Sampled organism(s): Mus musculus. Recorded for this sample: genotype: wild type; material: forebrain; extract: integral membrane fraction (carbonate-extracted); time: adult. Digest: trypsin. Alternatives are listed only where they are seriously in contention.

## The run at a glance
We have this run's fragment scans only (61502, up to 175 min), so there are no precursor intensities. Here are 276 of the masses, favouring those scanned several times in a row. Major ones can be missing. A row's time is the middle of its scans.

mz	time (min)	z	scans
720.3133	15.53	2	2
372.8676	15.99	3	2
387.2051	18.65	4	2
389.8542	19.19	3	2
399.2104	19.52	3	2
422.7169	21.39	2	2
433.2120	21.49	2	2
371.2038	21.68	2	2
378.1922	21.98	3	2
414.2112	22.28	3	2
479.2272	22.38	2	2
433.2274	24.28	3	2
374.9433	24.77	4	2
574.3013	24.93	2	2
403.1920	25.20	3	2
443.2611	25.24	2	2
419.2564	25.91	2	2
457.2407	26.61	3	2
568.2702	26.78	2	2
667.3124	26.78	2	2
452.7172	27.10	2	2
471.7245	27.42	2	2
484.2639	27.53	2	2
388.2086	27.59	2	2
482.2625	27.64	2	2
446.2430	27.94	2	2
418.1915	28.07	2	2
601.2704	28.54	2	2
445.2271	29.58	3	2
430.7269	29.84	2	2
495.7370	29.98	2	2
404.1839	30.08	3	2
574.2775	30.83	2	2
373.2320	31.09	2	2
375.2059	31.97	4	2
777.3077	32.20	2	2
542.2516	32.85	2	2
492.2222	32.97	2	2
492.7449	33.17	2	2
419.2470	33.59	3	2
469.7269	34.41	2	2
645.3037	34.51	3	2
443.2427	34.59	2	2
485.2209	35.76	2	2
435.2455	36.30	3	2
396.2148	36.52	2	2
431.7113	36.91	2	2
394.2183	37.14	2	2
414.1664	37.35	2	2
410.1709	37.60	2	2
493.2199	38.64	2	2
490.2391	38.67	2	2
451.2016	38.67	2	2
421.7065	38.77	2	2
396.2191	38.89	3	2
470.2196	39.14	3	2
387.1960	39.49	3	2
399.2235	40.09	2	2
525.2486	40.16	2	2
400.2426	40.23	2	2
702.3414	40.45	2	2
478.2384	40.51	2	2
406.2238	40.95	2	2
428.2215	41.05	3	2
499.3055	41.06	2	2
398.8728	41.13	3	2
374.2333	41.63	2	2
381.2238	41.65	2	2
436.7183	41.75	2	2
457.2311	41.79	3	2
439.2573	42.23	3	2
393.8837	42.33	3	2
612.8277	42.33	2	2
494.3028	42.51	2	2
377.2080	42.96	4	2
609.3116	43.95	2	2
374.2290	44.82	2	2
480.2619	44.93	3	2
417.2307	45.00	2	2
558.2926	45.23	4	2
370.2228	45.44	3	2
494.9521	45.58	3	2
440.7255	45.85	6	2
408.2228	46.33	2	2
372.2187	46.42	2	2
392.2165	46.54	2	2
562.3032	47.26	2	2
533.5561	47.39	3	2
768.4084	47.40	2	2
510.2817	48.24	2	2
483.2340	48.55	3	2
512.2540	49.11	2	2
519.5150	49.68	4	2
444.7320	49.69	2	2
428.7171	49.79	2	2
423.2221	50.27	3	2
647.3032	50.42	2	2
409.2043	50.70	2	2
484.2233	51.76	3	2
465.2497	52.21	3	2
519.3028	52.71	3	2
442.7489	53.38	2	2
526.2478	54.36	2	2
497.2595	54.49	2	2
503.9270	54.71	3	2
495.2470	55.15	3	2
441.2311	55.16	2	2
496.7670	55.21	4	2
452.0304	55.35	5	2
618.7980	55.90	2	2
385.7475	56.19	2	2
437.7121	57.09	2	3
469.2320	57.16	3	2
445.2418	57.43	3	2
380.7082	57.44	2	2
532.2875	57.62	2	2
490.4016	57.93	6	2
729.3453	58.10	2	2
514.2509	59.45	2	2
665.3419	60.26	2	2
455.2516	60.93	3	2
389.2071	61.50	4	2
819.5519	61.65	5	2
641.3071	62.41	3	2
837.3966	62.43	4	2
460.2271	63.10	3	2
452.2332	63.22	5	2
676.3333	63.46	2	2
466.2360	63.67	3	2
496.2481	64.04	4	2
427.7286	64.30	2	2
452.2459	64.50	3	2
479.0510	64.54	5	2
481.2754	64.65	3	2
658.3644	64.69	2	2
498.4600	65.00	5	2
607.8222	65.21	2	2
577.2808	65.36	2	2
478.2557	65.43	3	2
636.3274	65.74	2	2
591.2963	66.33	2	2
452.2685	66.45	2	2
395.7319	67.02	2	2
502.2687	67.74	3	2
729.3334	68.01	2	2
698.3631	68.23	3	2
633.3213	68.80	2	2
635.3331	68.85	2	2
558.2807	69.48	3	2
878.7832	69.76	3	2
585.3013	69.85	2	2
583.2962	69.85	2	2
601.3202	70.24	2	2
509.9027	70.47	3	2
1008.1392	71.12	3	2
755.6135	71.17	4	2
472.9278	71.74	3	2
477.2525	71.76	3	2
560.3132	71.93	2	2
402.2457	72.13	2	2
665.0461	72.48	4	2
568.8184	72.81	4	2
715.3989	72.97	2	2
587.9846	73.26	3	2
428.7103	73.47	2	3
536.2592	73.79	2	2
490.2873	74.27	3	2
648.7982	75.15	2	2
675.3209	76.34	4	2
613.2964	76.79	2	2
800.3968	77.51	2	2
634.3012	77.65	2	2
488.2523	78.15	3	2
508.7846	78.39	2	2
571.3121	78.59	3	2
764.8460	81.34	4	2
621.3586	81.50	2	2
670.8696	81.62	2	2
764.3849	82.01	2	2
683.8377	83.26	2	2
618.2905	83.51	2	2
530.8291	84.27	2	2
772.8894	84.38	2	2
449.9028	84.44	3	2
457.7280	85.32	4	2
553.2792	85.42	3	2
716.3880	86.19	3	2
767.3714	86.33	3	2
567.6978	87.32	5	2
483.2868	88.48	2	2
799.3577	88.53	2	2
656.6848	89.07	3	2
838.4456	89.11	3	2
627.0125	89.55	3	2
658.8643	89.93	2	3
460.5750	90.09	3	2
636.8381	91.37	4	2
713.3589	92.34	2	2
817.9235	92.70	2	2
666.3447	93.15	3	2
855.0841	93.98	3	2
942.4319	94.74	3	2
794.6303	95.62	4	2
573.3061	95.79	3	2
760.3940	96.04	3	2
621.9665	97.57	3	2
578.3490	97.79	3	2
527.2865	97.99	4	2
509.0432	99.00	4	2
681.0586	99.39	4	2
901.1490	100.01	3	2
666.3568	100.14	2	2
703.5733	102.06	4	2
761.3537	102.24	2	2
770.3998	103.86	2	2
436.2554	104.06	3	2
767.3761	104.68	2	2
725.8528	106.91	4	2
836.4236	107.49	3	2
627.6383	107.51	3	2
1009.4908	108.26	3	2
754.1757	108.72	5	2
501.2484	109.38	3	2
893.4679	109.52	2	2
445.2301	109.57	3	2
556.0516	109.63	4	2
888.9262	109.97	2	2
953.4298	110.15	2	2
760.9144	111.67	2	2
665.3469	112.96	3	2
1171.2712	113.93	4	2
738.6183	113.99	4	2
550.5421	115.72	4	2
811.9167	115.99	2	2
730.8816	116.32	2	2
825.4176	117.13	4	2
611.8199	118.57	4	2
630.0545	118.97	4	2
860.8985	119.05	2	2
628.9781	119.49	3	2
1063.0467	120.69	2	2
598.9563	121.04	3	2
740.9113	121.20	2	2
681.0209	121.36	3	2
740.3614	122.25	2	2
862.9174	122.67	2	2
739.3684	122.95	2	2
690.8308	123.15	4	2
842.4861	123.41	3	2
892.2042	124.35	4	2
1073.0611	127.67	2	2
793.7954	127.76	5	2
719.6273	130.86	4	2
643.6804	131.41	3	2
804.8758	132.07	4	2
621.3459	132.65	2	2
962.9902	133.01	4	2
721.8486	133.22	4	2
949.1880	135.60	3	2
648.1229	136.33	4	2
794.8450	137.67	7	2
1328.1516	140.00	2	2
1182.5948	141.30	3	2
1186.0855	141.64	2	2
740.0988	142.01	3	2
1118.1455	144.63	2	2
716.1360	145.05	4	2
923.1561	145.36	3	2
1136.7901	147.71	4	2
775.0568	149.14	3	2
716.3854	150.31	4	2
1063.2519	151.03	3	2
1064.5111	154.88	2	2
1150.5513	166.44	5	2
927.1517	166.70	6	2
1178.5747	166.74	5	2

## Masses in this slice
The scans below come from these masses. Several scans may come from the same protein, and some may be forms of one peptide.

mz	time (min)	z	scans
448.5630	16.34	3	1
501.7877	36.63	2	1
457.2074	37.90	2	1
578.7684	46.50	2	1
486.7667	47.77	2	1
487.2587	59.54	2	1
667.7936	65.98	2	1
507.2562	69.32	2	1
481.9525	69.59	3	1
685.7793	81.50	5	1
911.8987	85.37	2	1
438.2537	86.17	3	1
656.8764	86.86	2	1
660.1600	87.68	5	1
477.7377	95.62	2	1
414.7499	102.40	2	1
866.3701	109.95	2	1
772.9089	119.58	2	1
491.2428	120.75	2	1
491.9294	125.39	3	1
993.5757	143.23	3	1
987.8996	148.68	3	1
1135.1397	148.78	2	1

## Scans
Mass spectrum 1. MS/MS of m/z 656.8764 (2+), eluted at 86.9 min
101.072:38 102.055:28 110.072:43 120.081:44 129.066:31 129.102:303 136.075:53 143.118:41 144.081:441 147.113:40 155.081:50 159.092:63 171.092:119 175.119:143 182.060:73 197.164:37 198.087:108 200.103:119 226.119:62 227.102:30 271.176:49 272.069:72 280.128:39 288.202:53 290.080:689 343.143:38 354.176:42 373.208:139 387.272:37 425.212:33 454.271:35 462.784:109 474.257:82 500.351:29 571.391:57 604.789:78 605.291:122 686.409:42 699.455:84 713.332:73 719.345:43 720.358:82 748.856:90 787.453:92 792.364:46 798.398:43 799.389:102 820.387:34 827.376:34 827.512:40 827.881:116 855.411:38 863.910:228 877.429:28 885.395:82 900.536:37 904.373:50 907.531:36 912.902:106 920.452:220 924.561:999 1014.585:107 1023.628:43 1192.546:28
Ions assigned:
y1-18	129.102
y3	373.208
b3	200.103
y9	1014.585
y7	787.453
y4	474.257
y6	686.409
y1	147.113
a2	101.072
y8	900.536
b2	129.066
E immonium	102.055
Sequence: GAAVNLTLVTPEK (fairly high, 90%)
From: Mitochondrial glutamate carrier 1 (Slc25a22, Q9D6M3) (or a close relative)

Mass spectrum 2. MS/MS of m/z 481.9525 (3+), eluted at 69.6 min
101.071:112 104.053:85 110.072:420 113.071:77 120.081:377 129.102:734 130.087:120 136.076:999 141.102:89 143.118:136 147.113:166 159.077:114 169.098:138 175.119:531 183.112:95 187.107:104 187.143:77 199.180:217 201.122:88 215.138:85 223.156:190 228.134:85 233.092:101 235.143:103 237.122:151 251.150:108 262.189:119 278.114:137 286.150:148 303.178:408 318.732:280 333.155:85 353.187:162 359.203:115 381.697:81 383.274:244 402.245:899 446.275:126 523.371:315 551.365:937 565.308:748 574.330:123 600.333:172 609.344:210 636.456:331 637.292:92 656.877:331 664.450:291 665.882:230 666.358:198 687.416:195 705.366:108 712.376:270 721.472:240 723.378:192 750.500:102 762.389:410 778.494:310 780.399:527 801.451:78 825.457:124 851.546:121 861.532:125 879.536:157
Ions assigned:
Y immonium	136.076
b5	551.365
y3	402.245
y4	565.308
y1	175.119
y7	780.399
y7-18	762.389
y2	303.178
a6	636.456
y12-18^2+	656.877
a5	523.371
b8	778.494
b6	664.450
b3	383.274
b7	721.472
y12^2+	665.882
a2	199.180
y11^2+	609.344
y5	666.358
y6	723.378
y11-18^2+	600.333
y6-18^2+	353.187
b9	879.536
y2-17	286.150
internal-PA	169.098
b9-18	861.532
a9	851.546
internal-GT	159.077
Q immonium	101.071
y6-18	705.366
a8	750.500
internal-PA-28	141.102
internal-VQ	228.134
y7-18^2+	381.697
Sequence: LLRPALGGTYVQR (high, 99%)
From: Netrin-G2 (Ntng2, Q8R4F1)
Likely also present: YNLQSALR, 2+, precursor 482.76. Ions: b2 278.114, y4 446.275, y5 574.330, y6 687.416, y7 801.451

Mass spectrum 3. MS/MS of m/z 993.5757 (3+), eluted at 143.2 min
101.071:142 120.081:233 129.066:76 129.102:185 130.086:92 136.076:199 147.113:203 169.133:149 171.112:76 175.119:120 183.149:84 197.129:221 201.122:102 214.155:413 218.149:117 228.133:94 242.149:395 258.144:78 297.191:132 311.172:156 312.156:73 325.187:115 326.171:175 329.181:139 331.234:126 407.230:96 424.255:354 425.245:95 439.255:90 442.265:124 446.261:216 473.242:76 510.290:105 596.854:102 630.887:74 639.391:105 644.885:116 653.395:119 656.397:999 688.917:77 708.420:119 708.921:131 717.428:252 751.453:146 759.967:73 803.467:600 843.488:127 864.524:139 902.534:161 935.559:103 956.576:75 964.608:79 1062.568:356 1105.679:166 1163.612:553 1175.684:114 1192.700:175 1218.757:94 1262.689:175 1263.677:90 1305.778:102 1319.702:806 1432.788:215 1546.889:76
Ions assigned:
y6	656.397
y12	1319.702
y7	803.467
y10	1163.612
a2	214.155
b2	242.149
y9	1062.568
b4-18	424.255
b15^2+	717.428
F immonium	120.081
y4	446.261
y13	1432.788
y1	147.113
y1-18	129.102
y11	1262.689
internal-PID	326.171
b12	1192.700
y8	902.534
b3-18	311.172
a1	101.071
b3	329.181
internal-PAK	297.191
b15-17^2+	708.921
y3	331.234
b4	442.265
b13^2+	653.395
b15-18^2+	708.420
y2	218.149
b13-17^2+	644.885
b12-17	1175.684
internal-PIDLA	510.290
b13	1305.778
y2-17	201.122
b12^2+	596.854
b4-17	425.245
internal-IN	228.133
y1-17	130.086
internal-PIDL	439.255
b9	964.608
internal-GVT	258.144
b14^2+	688.917
internal-GI	171.112
internal-FPID	473.242
internal-AG	129.066
b3-17	312.156
Sequence: QISLPAKLINGGIAGLIGVTC(+57.02)VFPIDLAK (high, 99%)
From: Mitochondrial glutamate carrier 1 (Slc25a22, Q9D6M3)

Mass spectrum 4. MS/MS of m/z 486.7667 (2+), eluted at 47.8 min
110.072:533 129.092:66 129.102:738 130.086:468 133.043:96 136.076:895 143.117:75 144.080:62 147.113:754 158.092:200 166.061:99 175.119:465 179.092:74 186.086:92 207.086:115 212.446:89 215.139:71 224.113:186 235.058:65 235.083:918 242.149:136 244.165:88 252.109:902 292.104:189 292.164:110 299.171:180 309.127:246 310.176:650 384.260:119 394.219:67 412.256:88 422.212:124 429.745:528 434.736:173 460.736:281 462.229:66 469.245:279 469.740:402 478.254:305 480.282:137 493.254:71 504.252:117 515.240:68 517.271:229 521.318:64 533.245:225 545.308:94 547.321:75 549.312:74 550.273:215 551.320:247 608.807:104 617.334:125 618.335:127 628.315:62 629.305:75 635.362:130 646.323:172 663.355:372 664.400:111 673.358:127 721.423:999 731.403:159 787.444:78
Ions assigned:
y7	721.423
b2-17	235.083
b2	252.109
Y immonium	136.076
y1	147.113
y1-18	129.102
y2	310.176
H immonium	110.072
y8^2+	429.745
y1-17	130.086
b7	663.355
prec-17^2+	478.254
y5	551.320
b3	309.127
b6-17	533.245
b6	550.273
b3-17	292.104
a2	224.113
internal-GIAG	299.171
y4	480.282
internal-GIA	242.149
a7	635.362
b4	422.212
y6	664.400
y2-18	292.164
b5	493.254
a4	394.219
Sequence: NHGIAGLYK (high, 99%)
From: Mitochondrial glutamate carrier 1 (Slc25a22, Q9D6M3)

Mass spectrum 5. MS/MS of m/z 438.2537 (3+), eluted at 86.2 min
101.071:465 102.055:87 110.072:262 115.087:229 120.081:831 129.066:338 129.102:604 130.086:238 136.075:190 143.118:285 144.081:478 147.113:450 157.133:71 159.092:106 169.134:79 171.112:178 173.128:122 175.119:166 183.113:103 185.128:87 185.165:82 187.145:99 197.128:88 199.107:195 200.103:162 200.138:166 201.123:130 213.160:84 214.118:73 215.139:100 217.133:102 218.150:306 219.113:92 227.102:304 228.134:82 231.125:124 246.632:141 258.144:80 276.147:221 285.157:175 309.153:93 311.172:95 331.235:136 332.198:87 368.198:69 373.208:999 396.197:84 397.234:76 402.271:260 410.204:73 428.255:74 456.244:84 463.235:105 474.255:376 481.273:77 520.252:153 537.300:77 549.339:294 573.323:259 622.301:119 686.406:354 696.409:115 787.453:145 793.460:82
Same neutral mass as scan 1, in a different charge state. The peaks in common include scan 1's b2, b3, y1, y3, y4, y6 and y7.
Ions assigned:
y3	373.208
y1-18	129.102
a2	101.071
y1	147.113
y4	474.255
y6	686.406
b2	129.066
y5	573.323
y1-17	130.086
internal-AVN	285.157
b3	200.103
y7	787.453
E immonium	102.055
y4-18	456.244
y2-18	258.144
Sequence: GAAVNLTLVTPEK (high, 99%)
From: Mitochondrial glutamate carrier 1 (Slc25a22, Q9D6M3) (or a close relative)

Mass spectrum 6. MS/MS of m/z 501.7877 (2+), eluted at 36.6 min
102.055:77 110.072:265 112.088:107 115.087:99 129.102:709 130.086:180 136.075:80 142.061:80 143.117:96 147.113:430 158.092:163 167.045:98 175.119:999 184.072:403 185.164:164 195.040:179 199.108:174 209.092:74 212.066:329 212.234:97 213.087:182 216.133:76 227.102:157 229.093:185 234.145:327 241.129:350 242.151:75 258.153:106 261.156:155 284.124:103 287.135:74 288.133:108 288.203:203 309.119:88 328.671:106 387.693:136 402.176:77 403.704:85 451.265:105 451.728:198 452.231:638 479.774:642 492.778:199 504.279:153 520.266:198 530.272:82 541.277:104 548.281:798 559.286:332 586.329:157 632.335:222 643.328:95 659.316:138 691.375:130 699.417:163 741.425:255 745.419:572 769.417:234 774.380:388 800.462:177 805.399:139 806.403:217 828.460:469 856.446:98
Ions assigned:
y1	175.119
y6	745.419
b7	828.460
b2-17	241.129
y5	632.335
prec-18^2+	492.778
a7	800.462
b6	699.417
y1-17	158.092
b5	586.329
y4	504.279
R-17 immonium	112.088
b2	258.153
y7^2+	451.265
E immonium	102.055
y2-17	287.135
Sequence: TRLQSLER (high, 99%)
From: Mitochondrial glutamate carrier 1 (Slc25a22, Q9D6M3)

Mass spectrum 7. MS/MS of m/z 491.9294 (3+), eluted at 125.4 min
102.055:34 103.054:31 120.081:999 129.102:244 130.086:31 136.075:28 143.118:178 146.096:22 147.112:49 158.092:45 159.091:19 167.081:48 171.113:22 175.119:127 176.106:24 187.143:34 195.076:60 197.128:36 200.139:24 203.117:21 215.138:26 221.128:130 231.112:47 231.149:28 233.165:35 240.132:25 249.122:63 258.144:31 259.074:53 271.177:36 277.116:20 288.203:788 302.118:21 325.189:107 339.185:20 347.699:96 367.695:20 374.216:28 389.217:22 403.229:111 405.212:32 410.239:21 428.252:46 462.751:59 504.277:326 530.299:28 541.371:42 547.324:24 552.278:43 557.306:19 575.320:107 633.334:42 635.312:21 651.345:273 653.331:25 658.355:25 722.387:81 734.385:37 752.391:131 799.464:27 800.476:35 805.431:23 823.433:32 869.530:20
Ions assigned:
F immonium	120.081
y2	288.203
y4	504.277
y5	651.345
a2	143.118
y6	752.391
internal-FT-28	221.128
y1	175.119
y3	403.229
b5	575.320
b6	722.387
internal-FT	249.122
internal-FT-18	231.112
b4	428.252
y1-17	158.092
internal-KEFF	552.278
y5-18	633.334
y6-18	734.385
y2-17	271.177
E immonium	102.055
b7	823.433
internal-KEF	405.212
internal-KE	258.144
internal-KE-18	240.132
a5	547.324
b7-18	805.431
b2	171.113
b4-18	410.239
internal-EF	277.116
y6-18^2+	367.695
b5-18	557.306
Sequence: GLKEFFTFTDLR (high, 99%)
From: Netrin-G2 (Ntng2, Q8R4F1)

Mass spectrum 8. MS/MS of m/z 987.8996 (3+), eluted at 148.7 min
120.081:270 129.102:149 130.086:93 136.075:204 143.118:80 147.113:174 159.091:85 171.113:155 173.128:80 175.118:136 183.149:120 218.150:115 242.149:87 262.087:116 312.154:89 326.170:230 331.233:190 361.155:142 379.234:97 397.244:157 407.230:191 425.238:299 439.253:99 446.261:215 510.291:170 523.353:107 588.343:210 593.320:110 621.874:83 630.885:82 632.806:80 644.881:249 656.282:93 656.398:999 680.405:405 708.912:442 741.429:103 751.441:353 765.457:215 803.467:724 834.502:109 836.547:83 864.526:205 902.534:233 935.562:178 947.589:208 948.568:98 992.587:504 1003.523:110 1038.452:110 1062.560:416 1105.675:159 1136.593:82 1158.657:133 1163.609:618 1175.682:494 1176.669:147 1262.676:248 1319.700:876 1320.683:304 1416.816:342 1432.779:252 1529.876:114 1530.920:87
Compared with scan 3, the neutral mass is about 17.03 Da lighter. Recurring here: scan 3's y6, y7, y8, y9, y10, y11, y12 and y13. Moved by the same mass, divided by the ion's charge: scan 3's b3 to 312.154, b4 to 425.238, b9 to 947.589, b12 to 1175.682, b12^2+ to 588.343.
Ions assigned:
y6	656.398
y12	1319.700
y7	803.467
y10	1163.609
b12	1175.682
b15^2+	708.912
y9	1062.560
b14^2+	680.405
b15	1416.816
b4	425.238
F immonium	120.081
y13	1432.779
b13^2+	644.881
y11	1262.676
y8	902.534
internal-PID	326.170
b16^2+	765.457
y4	446.261
b12^2+	588.343
b9	947.589
b4-18	407.230
y3	331.233
y1	147.113
internal-PIDLA	510.291
a4	397.244
internal-GI	171.113
y1-18	129.102
y23-17^2+	1176.669
internal-VTC(+57.02)	361.155
b12-17	1158.657
internal-TC(+57.02)	262.087
y2	218.150
b16	1529.876
b6	593.320
b8	834.502
internal-PIDL	439.253
y1-17	130.086
b3	312.154
internal-GIA	242.149
internal-GI-28	143.118
Sequence: (-17.03)-QISLPAKLINGGIAGLIGVTC(+57.02)VFPIDLAK (high, 99%)
From: Mitochondrial glutamate carrier 1 (Slc25a22, Q9D6M3)

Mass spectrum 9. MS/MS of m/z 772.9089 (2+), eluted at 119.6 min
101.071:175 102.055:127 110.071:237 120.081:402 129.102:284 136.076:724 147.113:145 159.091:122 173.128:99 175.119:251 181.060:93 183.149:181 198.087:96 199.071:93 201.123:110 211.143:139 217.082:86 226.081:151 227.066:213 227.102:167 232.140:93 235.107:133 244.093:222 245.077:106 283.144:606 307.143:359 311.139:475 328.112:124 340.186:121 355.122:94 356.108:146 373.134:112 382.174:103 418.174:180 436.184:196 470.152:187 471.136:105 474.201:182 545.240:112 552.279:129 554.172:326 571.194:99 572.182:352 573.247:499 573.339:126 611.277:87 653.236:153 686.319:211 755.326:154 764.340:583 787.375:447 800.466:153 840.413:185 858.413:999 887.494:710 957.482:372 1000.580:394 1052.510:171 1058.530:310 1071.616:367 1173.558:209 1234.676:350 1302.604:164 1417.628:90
Ions assigned:
Y immonium	136.076
y8	887.494
a2	283.144
b2	311.139
F immonium	120.081
y9	1000.580
y10	1071.616
y11	1234.676
y1	175.119
b3	474.201
y7	800.466
E immonium	102.055
y5	573.339
b4	545.240
internal-FYA	382.174
y2	232.140
Sequence: YFYAISNIEVIGR (high, 99%)
From: Netrin-G2 (Ntng2, Q8R4F1)

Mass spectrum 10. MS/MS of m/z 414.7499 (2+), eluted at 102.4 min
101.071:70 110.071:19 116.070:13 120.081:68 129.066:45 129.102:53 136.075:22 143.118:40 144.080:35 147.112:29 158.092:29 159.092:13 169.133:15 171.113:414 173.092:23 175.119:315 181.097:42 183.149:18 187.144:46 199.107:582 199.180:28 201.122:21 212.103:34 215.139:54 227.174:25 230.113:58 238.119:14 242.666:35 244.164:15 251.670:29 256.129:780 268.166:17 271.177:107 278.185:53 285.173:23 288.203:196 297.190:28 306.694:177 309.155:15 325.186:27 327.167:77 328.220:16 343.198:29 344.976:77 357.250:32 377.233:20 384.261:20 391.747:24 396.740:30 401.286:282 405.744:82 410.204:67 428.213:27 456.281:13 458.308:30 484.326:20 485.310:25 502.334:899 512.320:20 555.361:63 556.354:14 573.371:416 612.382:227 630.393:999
Ions assigned:
y6	630.393
y4	502.334
b3	256.129
b2	199.107
y5	573.371
a2	171.113
y1	175.119
y3	401.286
y6-18	612.382
y2	288.203
y6-18^2+	306.694
y2-17	271.177
prec-18^2+	405.744
b4	327.167
internal-GA-28	101.071
b5-18	410.204
y5-18	555.361
internal-GAT	230.113
internal-TL	215.139
y5-18^2+	278.185
internal-TL-28	187.144
internal-GA	129.066
b2-18	181.097
y4-18^2+	242.666
internal-GAT-18	212.103
y1-17	158.092
y4^2+	251.670
internal-LGAT	343.198
internal-LL-28	199.180
b5	428.213
internal-LL	227.174
y4-17	485.310
internal-AT	173.092
y3-17	384.261
y4-18	484.326
internal-TLL	328.220
b4-18	309.155
b3-18	238.119
Sequence: (+27.99)-GLGATLLR (fairly high, 90%)
From: Mitochondrial glutamate carrier 1 (Slc25a22, Q9D6M3) (or a close relative)

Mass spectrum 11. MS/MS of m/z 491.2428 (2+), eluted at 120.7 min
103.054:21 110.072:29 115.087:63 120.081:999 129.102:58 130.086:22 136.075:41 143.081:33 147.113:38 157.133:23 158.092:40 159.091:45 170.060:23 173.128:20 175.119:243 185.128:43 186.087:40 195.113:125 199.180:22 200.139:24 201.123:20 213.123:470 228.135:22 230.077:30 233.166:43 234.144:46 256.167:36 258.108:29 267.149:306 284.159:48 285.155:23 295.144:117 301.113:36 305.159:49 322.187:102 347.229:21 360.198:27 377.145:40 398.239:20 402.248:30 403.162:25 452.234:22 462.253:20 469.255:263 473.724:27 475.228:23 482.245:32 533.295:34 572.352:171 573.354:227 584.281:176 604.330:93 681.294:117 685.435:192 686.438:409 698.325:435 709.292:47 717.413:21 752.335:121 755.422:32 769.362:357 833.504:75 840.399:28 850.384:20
Ions assigned:
F immonium	120.081
b2	213.123
y5	698.325
y6	769.362
internal-FF-28	267.149
y3	469.255
y1	175.119
y4	584.281
b2-18	195.113
y6-17	752.335
y5-17	681.294
internal-FF	295.144
y2	322.187
internal-AA-28	115.087
y2-17	305.159
b3	284.159
a2	185.128
y1-17	158.092
internal-AN	186.087
internal-NDF	377.145
internal-AND	301.113
a3	256.167
internal-AA	143.081
internal-ND	230.077
y7	840.399
Sequence: (+27.99)-LAANDFFR (fairly high, 85%)
From: Mitochondrial glutamate carrier 1 (Slc25a22, Q9D6M3)

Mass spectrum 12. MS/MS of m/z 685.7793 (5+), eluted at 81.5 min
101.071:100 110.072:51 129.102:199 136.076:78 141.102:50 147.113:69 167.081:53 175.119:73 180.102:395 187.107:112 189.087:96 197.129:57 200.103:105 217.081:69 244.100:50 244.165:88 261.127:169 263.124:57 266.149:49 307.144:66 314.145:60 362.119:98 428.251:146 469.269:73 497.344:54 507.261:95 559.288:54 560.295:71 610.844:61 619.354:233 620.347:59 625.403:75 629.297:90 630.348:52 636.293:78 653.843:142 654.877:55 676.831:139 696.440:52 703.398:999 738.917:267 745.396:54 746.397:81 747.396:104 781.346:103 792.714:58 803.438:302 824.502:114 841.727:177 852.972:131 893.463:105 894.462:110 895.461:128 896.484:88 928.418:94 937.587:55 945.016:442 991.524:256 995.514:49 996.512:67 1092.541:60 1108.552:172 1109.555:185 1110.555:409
Ions assigned:
y13^2+	703.398
y18^2+	945.016
y15^2+	803.438
y14^2+	738.917
y11^2+	619.354
y16^2+	852.972
b8	824.502
Q immonium	101.071
y17^2+	896.484
b6	625.403
y1	175.119
y13^3+	469.269
y11-17^2+	610.844
internal-AQGG	314.145
internal-PPRPTA	620.347
y12^2+	654.877
b9	937.587
b5	497.344
b7	696.440
y18^3+	630.348
internal-PAP	266.149
Sequence: KILAAQAQLSAQGGAQPSVEAPAPPRPTATQLTR (fairly high, 90%)
From: Mitochondrial glutamate carrier 1 (Slc25a22, Q9D6M3)

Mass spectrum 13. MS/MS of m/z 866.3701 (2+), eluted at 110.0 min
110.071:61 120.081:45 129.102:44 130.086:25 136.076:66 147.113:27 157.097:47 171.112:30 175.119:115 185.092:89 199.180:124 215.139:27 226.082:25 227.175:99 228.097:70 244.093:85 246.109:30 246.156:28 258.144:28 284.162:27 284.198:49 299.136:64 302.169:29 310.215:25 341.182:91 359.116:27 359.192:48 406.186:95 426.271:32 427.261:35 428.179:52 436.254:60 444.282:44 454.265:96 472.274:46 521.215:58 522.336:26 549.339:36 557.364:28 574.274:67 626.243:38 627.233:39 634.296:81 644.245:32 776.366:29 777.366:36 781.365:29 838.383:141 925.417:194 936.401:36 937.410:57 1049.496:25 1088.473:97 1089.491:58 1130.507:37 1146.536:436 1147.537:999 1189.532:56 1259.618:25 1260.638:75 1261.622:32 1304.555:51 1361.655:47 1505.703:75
Ions assigned:
y8	925.417
y7	838.383
y1	175.119
y9	1088.473
y3	406.186
b2	185.092
y5	634.296
Y immonium	136.076
b3	299.136
y4	521.215
y10	1189.532
b4	428.179
y11	1304.555
a2	157.097
F immonium	120.081
b6-17	627.233
b6-18	626.243
b6	644.245
y6	781.365
y2	246.156
Sequence: (+27.99)-GVNEDTYSGFLDC(+57.02)AR (fairly high, 85%)
From: Mitochondrial glutamate carrier 1 (Slc25a22, Q9D6M3)

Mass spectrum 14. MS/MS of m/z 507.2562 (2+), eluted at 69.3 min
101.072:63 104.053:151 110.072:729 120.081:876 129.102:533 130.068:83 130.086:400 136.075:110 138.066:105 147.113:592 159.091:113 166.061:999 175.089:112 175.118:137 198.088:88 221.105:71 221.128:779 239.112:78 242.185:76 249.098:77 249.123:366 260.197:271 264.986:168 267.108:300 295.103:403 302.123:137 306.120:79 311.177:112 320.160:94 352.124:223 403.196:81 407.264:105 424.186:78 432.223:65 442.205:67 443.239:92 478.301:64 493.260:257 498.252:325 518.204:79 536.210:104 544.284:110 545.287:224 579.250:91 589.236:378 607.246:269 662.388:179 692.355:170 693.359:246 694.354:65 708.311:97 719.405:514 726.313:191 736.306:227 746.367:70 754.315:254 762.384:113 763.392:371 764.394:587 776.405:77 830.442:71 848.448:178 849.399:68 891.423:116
Ions assigned:
b1	166.061
F immonium	120.081
H immonium	110.072
y1	147.113
y1-18	129.102
y7	719.405
b2	295.103
y1-17	130.086
b6-18	589.236
prec-18^2+	498.252
a2	267.108
y2	260.197
b6	607.246
b7	754.315
b7-18	736.306
b3	352.124
y6	662.388
y8	848.448
y3	407.264
a1	138.066
b5	536.210
a6	579.250
internal-PSAF	403.196
b5-18	518.204
y2-18	242.185
y8-18	830.442
y4	478.301
Sequence: (+27.99)-HEGPSAFLK (fairly high, 85%)
From: Mitochondrial glutamate carrier 1 (Slc25a22, Q9D6M3)

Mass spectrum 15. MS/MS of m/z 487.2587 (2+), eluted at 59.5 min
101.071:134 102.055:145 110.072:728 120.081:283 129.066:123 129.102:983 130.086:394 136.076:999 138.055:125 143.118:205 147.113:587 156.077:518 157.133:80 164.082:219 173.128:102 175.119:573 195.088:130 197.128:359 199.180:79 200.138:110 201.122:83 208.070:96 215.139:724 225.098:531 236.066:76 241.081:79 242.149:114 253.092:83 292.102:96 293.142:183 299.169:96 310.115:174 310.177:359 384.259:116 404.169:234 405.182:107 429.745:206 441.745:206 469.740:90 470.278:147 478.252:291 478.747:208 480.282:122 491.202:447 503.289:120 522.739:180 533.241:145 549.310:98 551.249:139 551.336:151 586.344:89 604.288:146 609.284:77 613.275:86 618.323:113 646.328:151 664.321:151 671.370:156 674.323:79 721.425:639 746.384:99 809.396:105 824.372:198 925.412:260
Relative to scan 4, the neutral mass is about 0.98 Da heavier. Recurring here: that scan's y1, y2, y4, y7 and y8^2+. Moved by the same mass: that scan's b2 to 253.092, b3 to 310.115.
Ions assigned:
Y immonium	136.076
y1-18	129.102
H immonium	110.072
y7	721.425
y1	147.113
a2	225.098
y1-17	130.086
y2	310.177
prec-18^2+	478.252
prec-17^2+	478.747
y8^2+	429.745
b3	310.115
b7-18	646.328
internal-AG-28	101.071
internal-HG	195.088
internal-AG	129.066
y4	480.282
internal-GIA	242.149
b8-18	809.396
internal-GIAG	299.169
b3-18	292.102
b2	253.092
b2-17	236.066
Sequence: N(+0.98)HGIAGLYK (high, 99%)
From: Mitochondrial glutamate carrier 1 (Slc25a22, Q9D6M3)

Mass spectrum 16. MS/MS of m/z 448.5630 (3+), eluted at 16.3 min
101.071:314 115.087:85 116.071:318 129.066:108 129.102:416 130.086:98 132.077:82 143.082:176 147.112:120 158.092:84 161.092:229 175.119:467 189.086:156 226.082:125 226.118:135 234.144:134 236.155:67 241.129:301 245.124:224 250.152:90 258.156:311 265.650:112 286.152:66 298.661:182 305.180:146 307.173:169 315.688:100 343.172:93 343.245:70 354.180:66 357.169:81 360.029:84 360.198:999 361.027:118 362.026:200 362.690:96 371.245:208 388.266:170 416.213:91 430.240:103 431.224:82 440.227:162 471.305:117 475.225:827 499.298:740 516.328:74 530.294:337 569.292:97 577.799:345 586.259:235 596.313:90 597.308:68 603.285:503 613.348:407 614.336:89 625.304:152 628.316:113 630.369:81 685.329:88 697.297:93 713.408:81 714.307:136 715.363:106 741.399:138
Ions assigned:
y3	360.198
y4	475.225
b4	499.298
y5	603.285
y1	175.119
Q immonium	101.071
b2	258.156
b2-17	241.129
y5-17	586.259
b5-17^2+	298.661
b5^2+	307.173
b6	741.399
a4	471.305
b6-17^2+	362.690
y3-17	343.172
b4^2+	250.152
b5-17	596.313
y1-17	158.092
a6	713.408
a3	343.245
y2-17	286.152
Sequence: TRLQNQQN(+0.98)GQR (high, 99%)
From: Mitochondrial glutamate carrier 1 (Slc25a22, Q9D6M3)

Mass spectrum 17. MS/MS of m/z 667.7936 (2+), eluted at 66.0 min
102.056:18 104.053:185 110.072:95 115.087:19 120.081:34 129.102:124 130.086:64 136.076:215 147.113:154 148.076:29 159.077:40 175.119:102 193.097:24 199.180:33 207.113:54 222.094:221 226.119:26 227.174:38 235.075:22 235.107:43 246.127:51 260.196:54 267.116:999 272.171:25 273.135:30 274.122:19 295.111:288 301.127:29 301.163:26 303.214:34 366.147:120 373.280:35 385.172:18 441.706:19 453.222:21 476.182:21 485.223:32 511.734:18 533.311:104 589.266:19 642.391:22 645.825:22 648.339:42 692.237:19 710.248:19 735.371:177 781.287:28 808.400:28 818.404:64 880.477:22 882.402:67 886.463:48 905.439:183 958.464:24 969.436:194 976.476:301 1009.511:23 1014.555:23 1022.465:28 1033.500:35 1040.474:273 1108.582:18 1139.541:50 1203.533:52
Ions assigned:
a2	267.116
y9-64	976.476
b2	295.111
y9	1040.474
Y immonium	136.076
y8	969.436
M immonium	104.053
y8-64	905.439
y6	735.371
y1	147.113
y1-18	129.102
b3	366.147
y4	533.311
y7	882.402
y1-17	130.086
y7-64	818.404
internal-YA-28	207.113
y2	260.196
y10	1203.533
internal-C(+57.02)L-28	246.127
y10-64	1139.541
internal-YA	235.107
y5	648.339
internal-AS	159.077
internal-LI	227.174
y3	373.280
internal-LI-28	199.180
y8^2+	485.223
y9-18	1022.465
internal-SM(+15.99)	235.075
y8-64^2+	453.222
internal-SDC(+57.02)L	476.182
internal-C(+57.02)L	274.122
y7^2+	441.706
y9-18^2+	511.734
Sequence: MYASM(+15.99)SDC(+57.02)LIK (high, 99%)
From: Mitochondrial glutamate carrier 1 (Slc25a22, Q9D6M3)

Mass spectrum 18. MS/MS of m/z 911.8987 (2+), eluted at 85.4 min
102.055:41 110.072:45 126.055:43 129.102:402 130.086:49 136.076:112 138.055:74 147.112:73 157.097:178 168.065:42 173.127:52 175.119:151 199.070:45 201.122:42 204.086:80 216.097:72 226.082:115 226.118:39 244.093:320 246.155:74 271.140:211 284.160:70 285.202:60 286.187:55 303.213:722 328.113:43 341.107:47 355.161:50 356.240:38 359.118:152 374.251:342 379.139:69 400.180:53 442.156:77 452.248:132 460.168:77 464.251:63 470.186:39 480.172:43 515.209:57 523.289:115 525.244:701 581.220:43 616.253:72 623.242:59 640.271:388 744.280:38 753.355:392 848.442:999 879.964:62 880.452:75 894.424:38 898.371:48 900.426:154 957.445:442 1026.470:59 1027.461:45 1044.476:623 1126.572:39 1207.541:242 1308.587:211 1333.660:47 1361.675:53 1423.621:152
Ions assigned:
y2	303.213
y4	525.244
y9	1044.476
y8	957.445
a2	129.102
y6	753.355
y5	640.271
y3	374.251
internal-NE	244.093
y10	1207.541
y11	1308.587
b3	271.140
b2	157.097
y7	900.426
internal-NED	359.118
y12	1423.621
internal-NE-18	226.082
Y immonium	136.076
internal-NEDT	460.168
y1	147.112
internal-NE-28	216.097
b6	616.253
internal-C(+47.98)AR	379.139
y2-18	285.202
y5-17	623.242
y9-18	1026.470
b5	515.209
y2-17	286.187
b4	400.180
y1-17	130.086
internal-NED-18	341.107
E immonium	102.055
y3-18	356.240
Sequence: GVNEDTYSGFLDC(+47.98)ARK (fairly high, 90%)
From: Mitochondrial glutamate carrier 1 (Slc25a22, Q9D6M3)

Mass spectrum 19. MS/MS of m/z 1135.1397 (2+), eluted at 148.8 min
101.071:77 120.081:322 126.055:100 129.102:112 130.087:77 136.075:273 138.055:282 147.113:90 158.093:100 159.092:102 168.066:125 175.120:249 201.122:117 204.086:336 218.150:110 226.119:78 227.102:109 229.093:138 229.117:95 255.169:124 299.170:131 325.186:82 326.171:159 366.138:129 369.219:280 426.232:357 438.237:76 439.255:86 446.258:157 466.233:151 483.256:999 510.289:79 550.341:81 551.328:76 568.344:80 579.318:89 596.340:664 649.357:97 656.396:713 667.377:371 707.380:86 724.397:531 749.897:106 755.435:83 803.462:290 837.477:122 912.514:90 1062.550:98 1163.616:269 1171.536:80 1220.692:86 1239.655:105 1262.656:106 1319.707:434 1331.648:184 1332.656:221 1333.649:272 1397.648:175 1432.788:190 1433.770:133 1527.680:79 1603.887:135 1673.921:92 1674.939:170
Against scan 3, this peptide measures about 709.44 Da lighter. Recurring here: that scan's y2, y4, y6, y7, y9, y10, y12 and y13. Shifted by that mass: scan 3's b9 to 255.169 (b2 here), b12 to 483.256 (b5 here), b13 to 596.340 (b6 here).
Ions assigned:
b5	483.256
y6	656.396
b6	596.340
b8	724.397
y12	1319.707
b7	667.377
b4	426.232
F immonium	120.081
y7	803.462
b3	369.219
y10	1163.616
y13	1432.788
internal-PID	326.171
y4	446.258
b5-17	466.233
internal-NGG	229.093
internal-GGIA	299.170
b2	255.169
b9	837.477
y2-17	201.122
y1-18	129.102
y2	218.150
y9	1062.550
b7-18	649.357
internal-ID	229.117
y16	1673.921
y1	147.113
b6-17	579.318
internal-PIDL	439.255
b8-17	707.380
a6	568.344
internal-PIDLA	510.289
y1-17	130.087
Sequence: (+27.99)-LINGGIAGLIGVTC(+57.02)VFPIDLAK (fairly high, 90%)
From: Mitochondrial glutamate carrier 1 (Slc25a22, Q9D6M3)

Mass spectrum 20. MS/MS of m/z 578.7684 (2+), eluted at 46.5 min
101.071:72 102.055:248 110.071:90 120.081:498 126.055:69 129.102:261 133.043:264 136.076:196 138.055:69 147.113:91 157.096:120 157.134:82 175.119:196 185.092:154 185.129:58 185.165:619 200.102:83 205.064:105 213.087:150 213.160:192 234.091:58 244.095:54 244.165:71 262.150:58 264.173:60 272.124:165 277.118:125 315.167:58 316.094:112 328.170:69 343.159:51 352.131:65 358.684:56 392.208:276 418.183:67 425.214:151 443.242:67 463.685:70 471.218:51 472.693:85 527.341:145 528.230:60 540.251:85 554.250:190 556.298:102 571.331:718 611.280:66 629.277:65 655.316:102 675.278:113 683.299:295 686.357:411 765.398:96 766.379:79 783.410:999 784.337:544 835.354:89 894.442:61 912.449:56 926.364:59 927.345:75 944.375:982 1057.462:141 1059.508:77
Ions assigned:
y7	944.375
a2	185.165
y5	683.299
C(cam) immonium	133.043
E immonium	102.055
Y immonium	136.076
y1	175.119
b2	213.160
y3	425.214
y8	1057.462
y7^2+	472.693
y7-17	927.345
y7-18^2+	463.685
y7-18	926.364
y2	262.150
Sequence: VLC(+57.02)TEEYSR (high, 99%)
From: Netrin-G2 (Ntng2, Q8R4F1)
Likely also present: VGDAQGM(+15.99)FEPDGGGRPK, 3+, precursor 578.60. Ions: y1 147.113, b2 157.096, y2 244.165, b3 272.124, b4 343.159, b5 471.218, y6 571.331, b7 675.278, y7 686.357, y8 783.410, y9 912.449

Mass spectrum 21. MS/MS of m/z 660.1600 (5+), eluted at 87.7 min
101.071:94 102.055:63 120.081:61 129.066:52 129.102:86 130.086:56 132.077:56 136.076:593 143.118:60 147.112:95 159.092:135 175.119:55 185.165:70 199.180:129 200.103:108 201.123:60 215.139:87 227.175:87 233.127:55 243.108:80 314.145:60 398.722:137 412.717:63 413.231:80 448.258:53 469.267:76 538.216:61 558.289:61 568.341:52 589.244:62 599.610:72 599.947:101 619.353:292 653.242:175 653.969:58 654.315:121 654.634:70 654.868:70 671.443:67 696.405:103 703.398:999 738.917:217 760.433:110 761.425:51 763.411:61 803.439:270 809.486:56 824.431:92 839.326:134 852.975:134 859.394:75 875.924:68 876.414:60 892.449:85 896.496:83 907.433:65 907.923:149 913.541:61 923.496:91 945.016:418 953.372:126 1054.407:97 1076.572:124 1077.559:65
Compared with scan 12, this peptide measures about 128.10 Da lighter. Recurring here: that scan's y12^2+, y13^2+, y13^3+, y14^2+, y15^2+, y16^2+, y17^2+ and y18^2+. Shifted by that mass: scan 12's b7 to 568.341 (b6 here), b8 to 696.405 (b7 here), b9 to 809.486 (b8 here).
Ions assigned:
y13^2+	703.398
y18^2+	945.016
y11^2+	619.353
y15^2+	803.439
y14^2+	738.917
y16^2+	852.975
a2	199.180
internal-AQ	200.103
b7	696.405
Q immonium	101.071
internal-LT	215.139
b2	227.175
y17^2+	896.496
internal-QGG	243.108
y13^3+	469.267
y12^2+	654.868
E immonium	102.055
internal-AQGG	314.145
internal-LS	201.123
b8	809.486
y1	175.119
b6	568.341
internal-GA	129.066
Sequence: ILAAQAQLSAQGGAQPSVEAPAPPRPTATQLTR (fairly high, 90%)
From: Mitochondrial glutamate carrier 1 (Slc25a22, Q9D6M3)

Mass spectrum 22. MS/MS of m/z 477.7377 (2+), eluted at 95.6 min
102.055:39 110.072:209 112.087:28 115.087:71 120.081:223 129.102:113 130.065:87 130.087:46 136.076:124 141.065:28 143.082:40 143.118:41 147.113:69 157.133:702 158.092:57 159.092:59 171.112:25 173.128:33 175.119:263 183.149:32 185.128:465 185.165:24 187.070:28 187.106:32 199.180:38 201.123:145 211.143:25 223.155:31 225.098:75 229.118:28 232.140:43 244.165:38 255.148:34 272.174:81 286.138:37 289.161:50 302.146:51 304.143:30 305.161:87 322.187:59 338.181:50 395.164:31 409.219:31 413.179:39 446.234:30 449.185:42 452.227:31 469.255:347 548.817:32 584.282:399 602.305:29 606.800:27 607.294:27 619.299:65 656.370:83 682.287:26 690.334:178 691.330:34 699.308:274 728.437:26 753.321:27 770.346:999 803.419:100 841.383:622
Relative to scan 11, this peptide measures about 27.01 Da lighter. Shared peaks include that scan's y1, y2, y3 and y4.
Ions assigned:
y6	770.346
a2	157.133
y7	841.383
b2	185.128
y4	584.282
y3	469.255
y5	699.308
y1	175.119
F immonium	120.081
y2-17	305.161
internal-AA-28	115.087
y2	322.187
y1-17	158.092
internal-AA	143.082
y3-17	452.227
R-17 immonium	112.087
internal-AN(+0.98)	187.070
y6-17	753.321
y5-17	682.287
Sequence: LAAN(+0.98)DFFR (high, 99%)
From: Mitochondrial glutamate carrier 1 (Slc25a22, Q9D6M3)

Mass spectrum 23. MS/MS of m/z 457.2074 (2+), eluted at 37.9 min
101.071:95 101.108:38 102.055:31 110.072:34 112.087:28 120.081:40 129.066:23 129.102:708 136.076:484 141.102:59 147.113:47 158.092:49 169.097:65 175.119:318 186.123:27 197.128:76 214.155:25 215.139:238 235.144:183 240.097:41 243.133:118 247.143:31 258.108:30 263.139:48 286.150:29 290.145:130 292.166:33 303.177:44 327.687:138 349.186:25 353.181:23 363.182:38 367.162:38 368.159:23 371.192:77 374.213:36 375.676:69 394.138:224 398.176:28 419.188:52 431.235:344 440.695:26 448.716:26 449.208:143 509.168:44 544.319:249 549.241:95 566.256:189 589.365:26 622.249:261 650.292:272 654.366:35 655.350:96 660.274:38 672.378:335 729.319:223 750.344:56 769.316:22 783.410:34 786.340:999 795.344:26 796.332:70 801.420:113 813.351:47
Ions assigned: none made
Sequence: no confident match
A peptide near this m/z would explain some peaks: LEQLGAQR, 2+, precursor 457.76. Ions: y1 175.119, b2 243.133, y2 303.177, b3 371.192, y3 374.213, y4 431.235, y5 544.319, y6 672.378, y7 801.420

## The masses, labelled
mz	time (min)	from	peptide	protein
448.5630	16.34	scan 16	TRLQNQQN(+0.98)GQR	Slc25a22
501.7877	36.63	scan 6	TRLQSLER	Slc25a22
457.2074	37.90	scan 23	no label	-
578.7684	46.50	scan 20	VLC(+57.02)TEEYSR	Ntng2
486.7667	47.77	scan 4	NHGIAGLYK	Slc25a22
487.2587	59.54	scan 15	N(+0.98)HGIAGLYK	Slc25a22
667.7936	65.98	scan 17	MYASM(+15.99)SDC(+57.02)LIK	Slc25a22
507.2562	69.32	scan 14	(+27.99)-HEGPSAFLK	Slc25a22
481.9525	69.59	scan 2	LLRPALGGTYVQR	Ntng2
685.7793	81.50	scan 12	KILAAQAQLSAQGGAQPSVEAPAPPRPTATQLTR	Slc25a22
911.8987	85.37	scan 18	GVNEDTYSGFLDC(+47.98)ARK	Slc25a22
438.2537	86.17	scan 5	GAAVNLTLVTPEK	Slc25a22 (or a close relative)
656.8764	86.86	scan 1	GAAVNLTLVTPEK	Slc25a22 (or a close relative)
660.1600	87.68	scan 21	ILAAQAQLSAQGGAQPSVEAPAPPRPTATQLTR	Slc25a22
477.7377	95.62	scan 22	LAAN(+0.98)DFFR	Slc25a22
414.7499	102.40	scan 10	(+27.99)-GLGATLLR	Slc25a22 (or a close relative)
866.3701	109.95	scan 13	(+27.99)-GVNEDTYSGFLDC(+57.02)AR	Slc25a22
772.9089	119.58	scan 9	YFYAISNIEVIGR	Ntng2
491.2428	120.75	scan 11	(+27.99)-LAANDFFR	Slc25a22
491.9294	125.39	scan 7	GLKEFFTFTDLR	Ntng2
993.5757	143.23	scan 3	QISLPAKLINGGIAGLIGVTC(+57.02)VFPIDLAK	Slc25a22
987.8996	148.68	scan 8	(-17.03)-QISLPAKLINGGIAGLIGVTC(+57.02)VFPIDLAK	Slc25a22
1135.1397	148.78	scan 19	(+27.99)-LINGGIAGLIGVTC(+57.02)VFPIDLAK	Slc25a22

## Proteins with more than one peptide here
- Scans 1, 3, 4, 5, 6, 8, 10, 11, 12, 13, 14, 15, 16, 17, 18, 19, 21 and 22: 14 peptides of Mitochondrial glutamate carrier 1 (Slc25a22, Q9D6M3). These scans cover residues 5-55, 68-80, 84-91, 142-175, 180-196, 251-274 and 278-286 of its 323 residues. 2 of the peptides could also come from a close relative.
- Scans 2, 7, 9 and 20: 4 peptides of Netrin-G2 (Ntng2, Q8R4F1). These scans cover residues 193-201, 242-253, 256-268 and 274-286 of its 589 residues.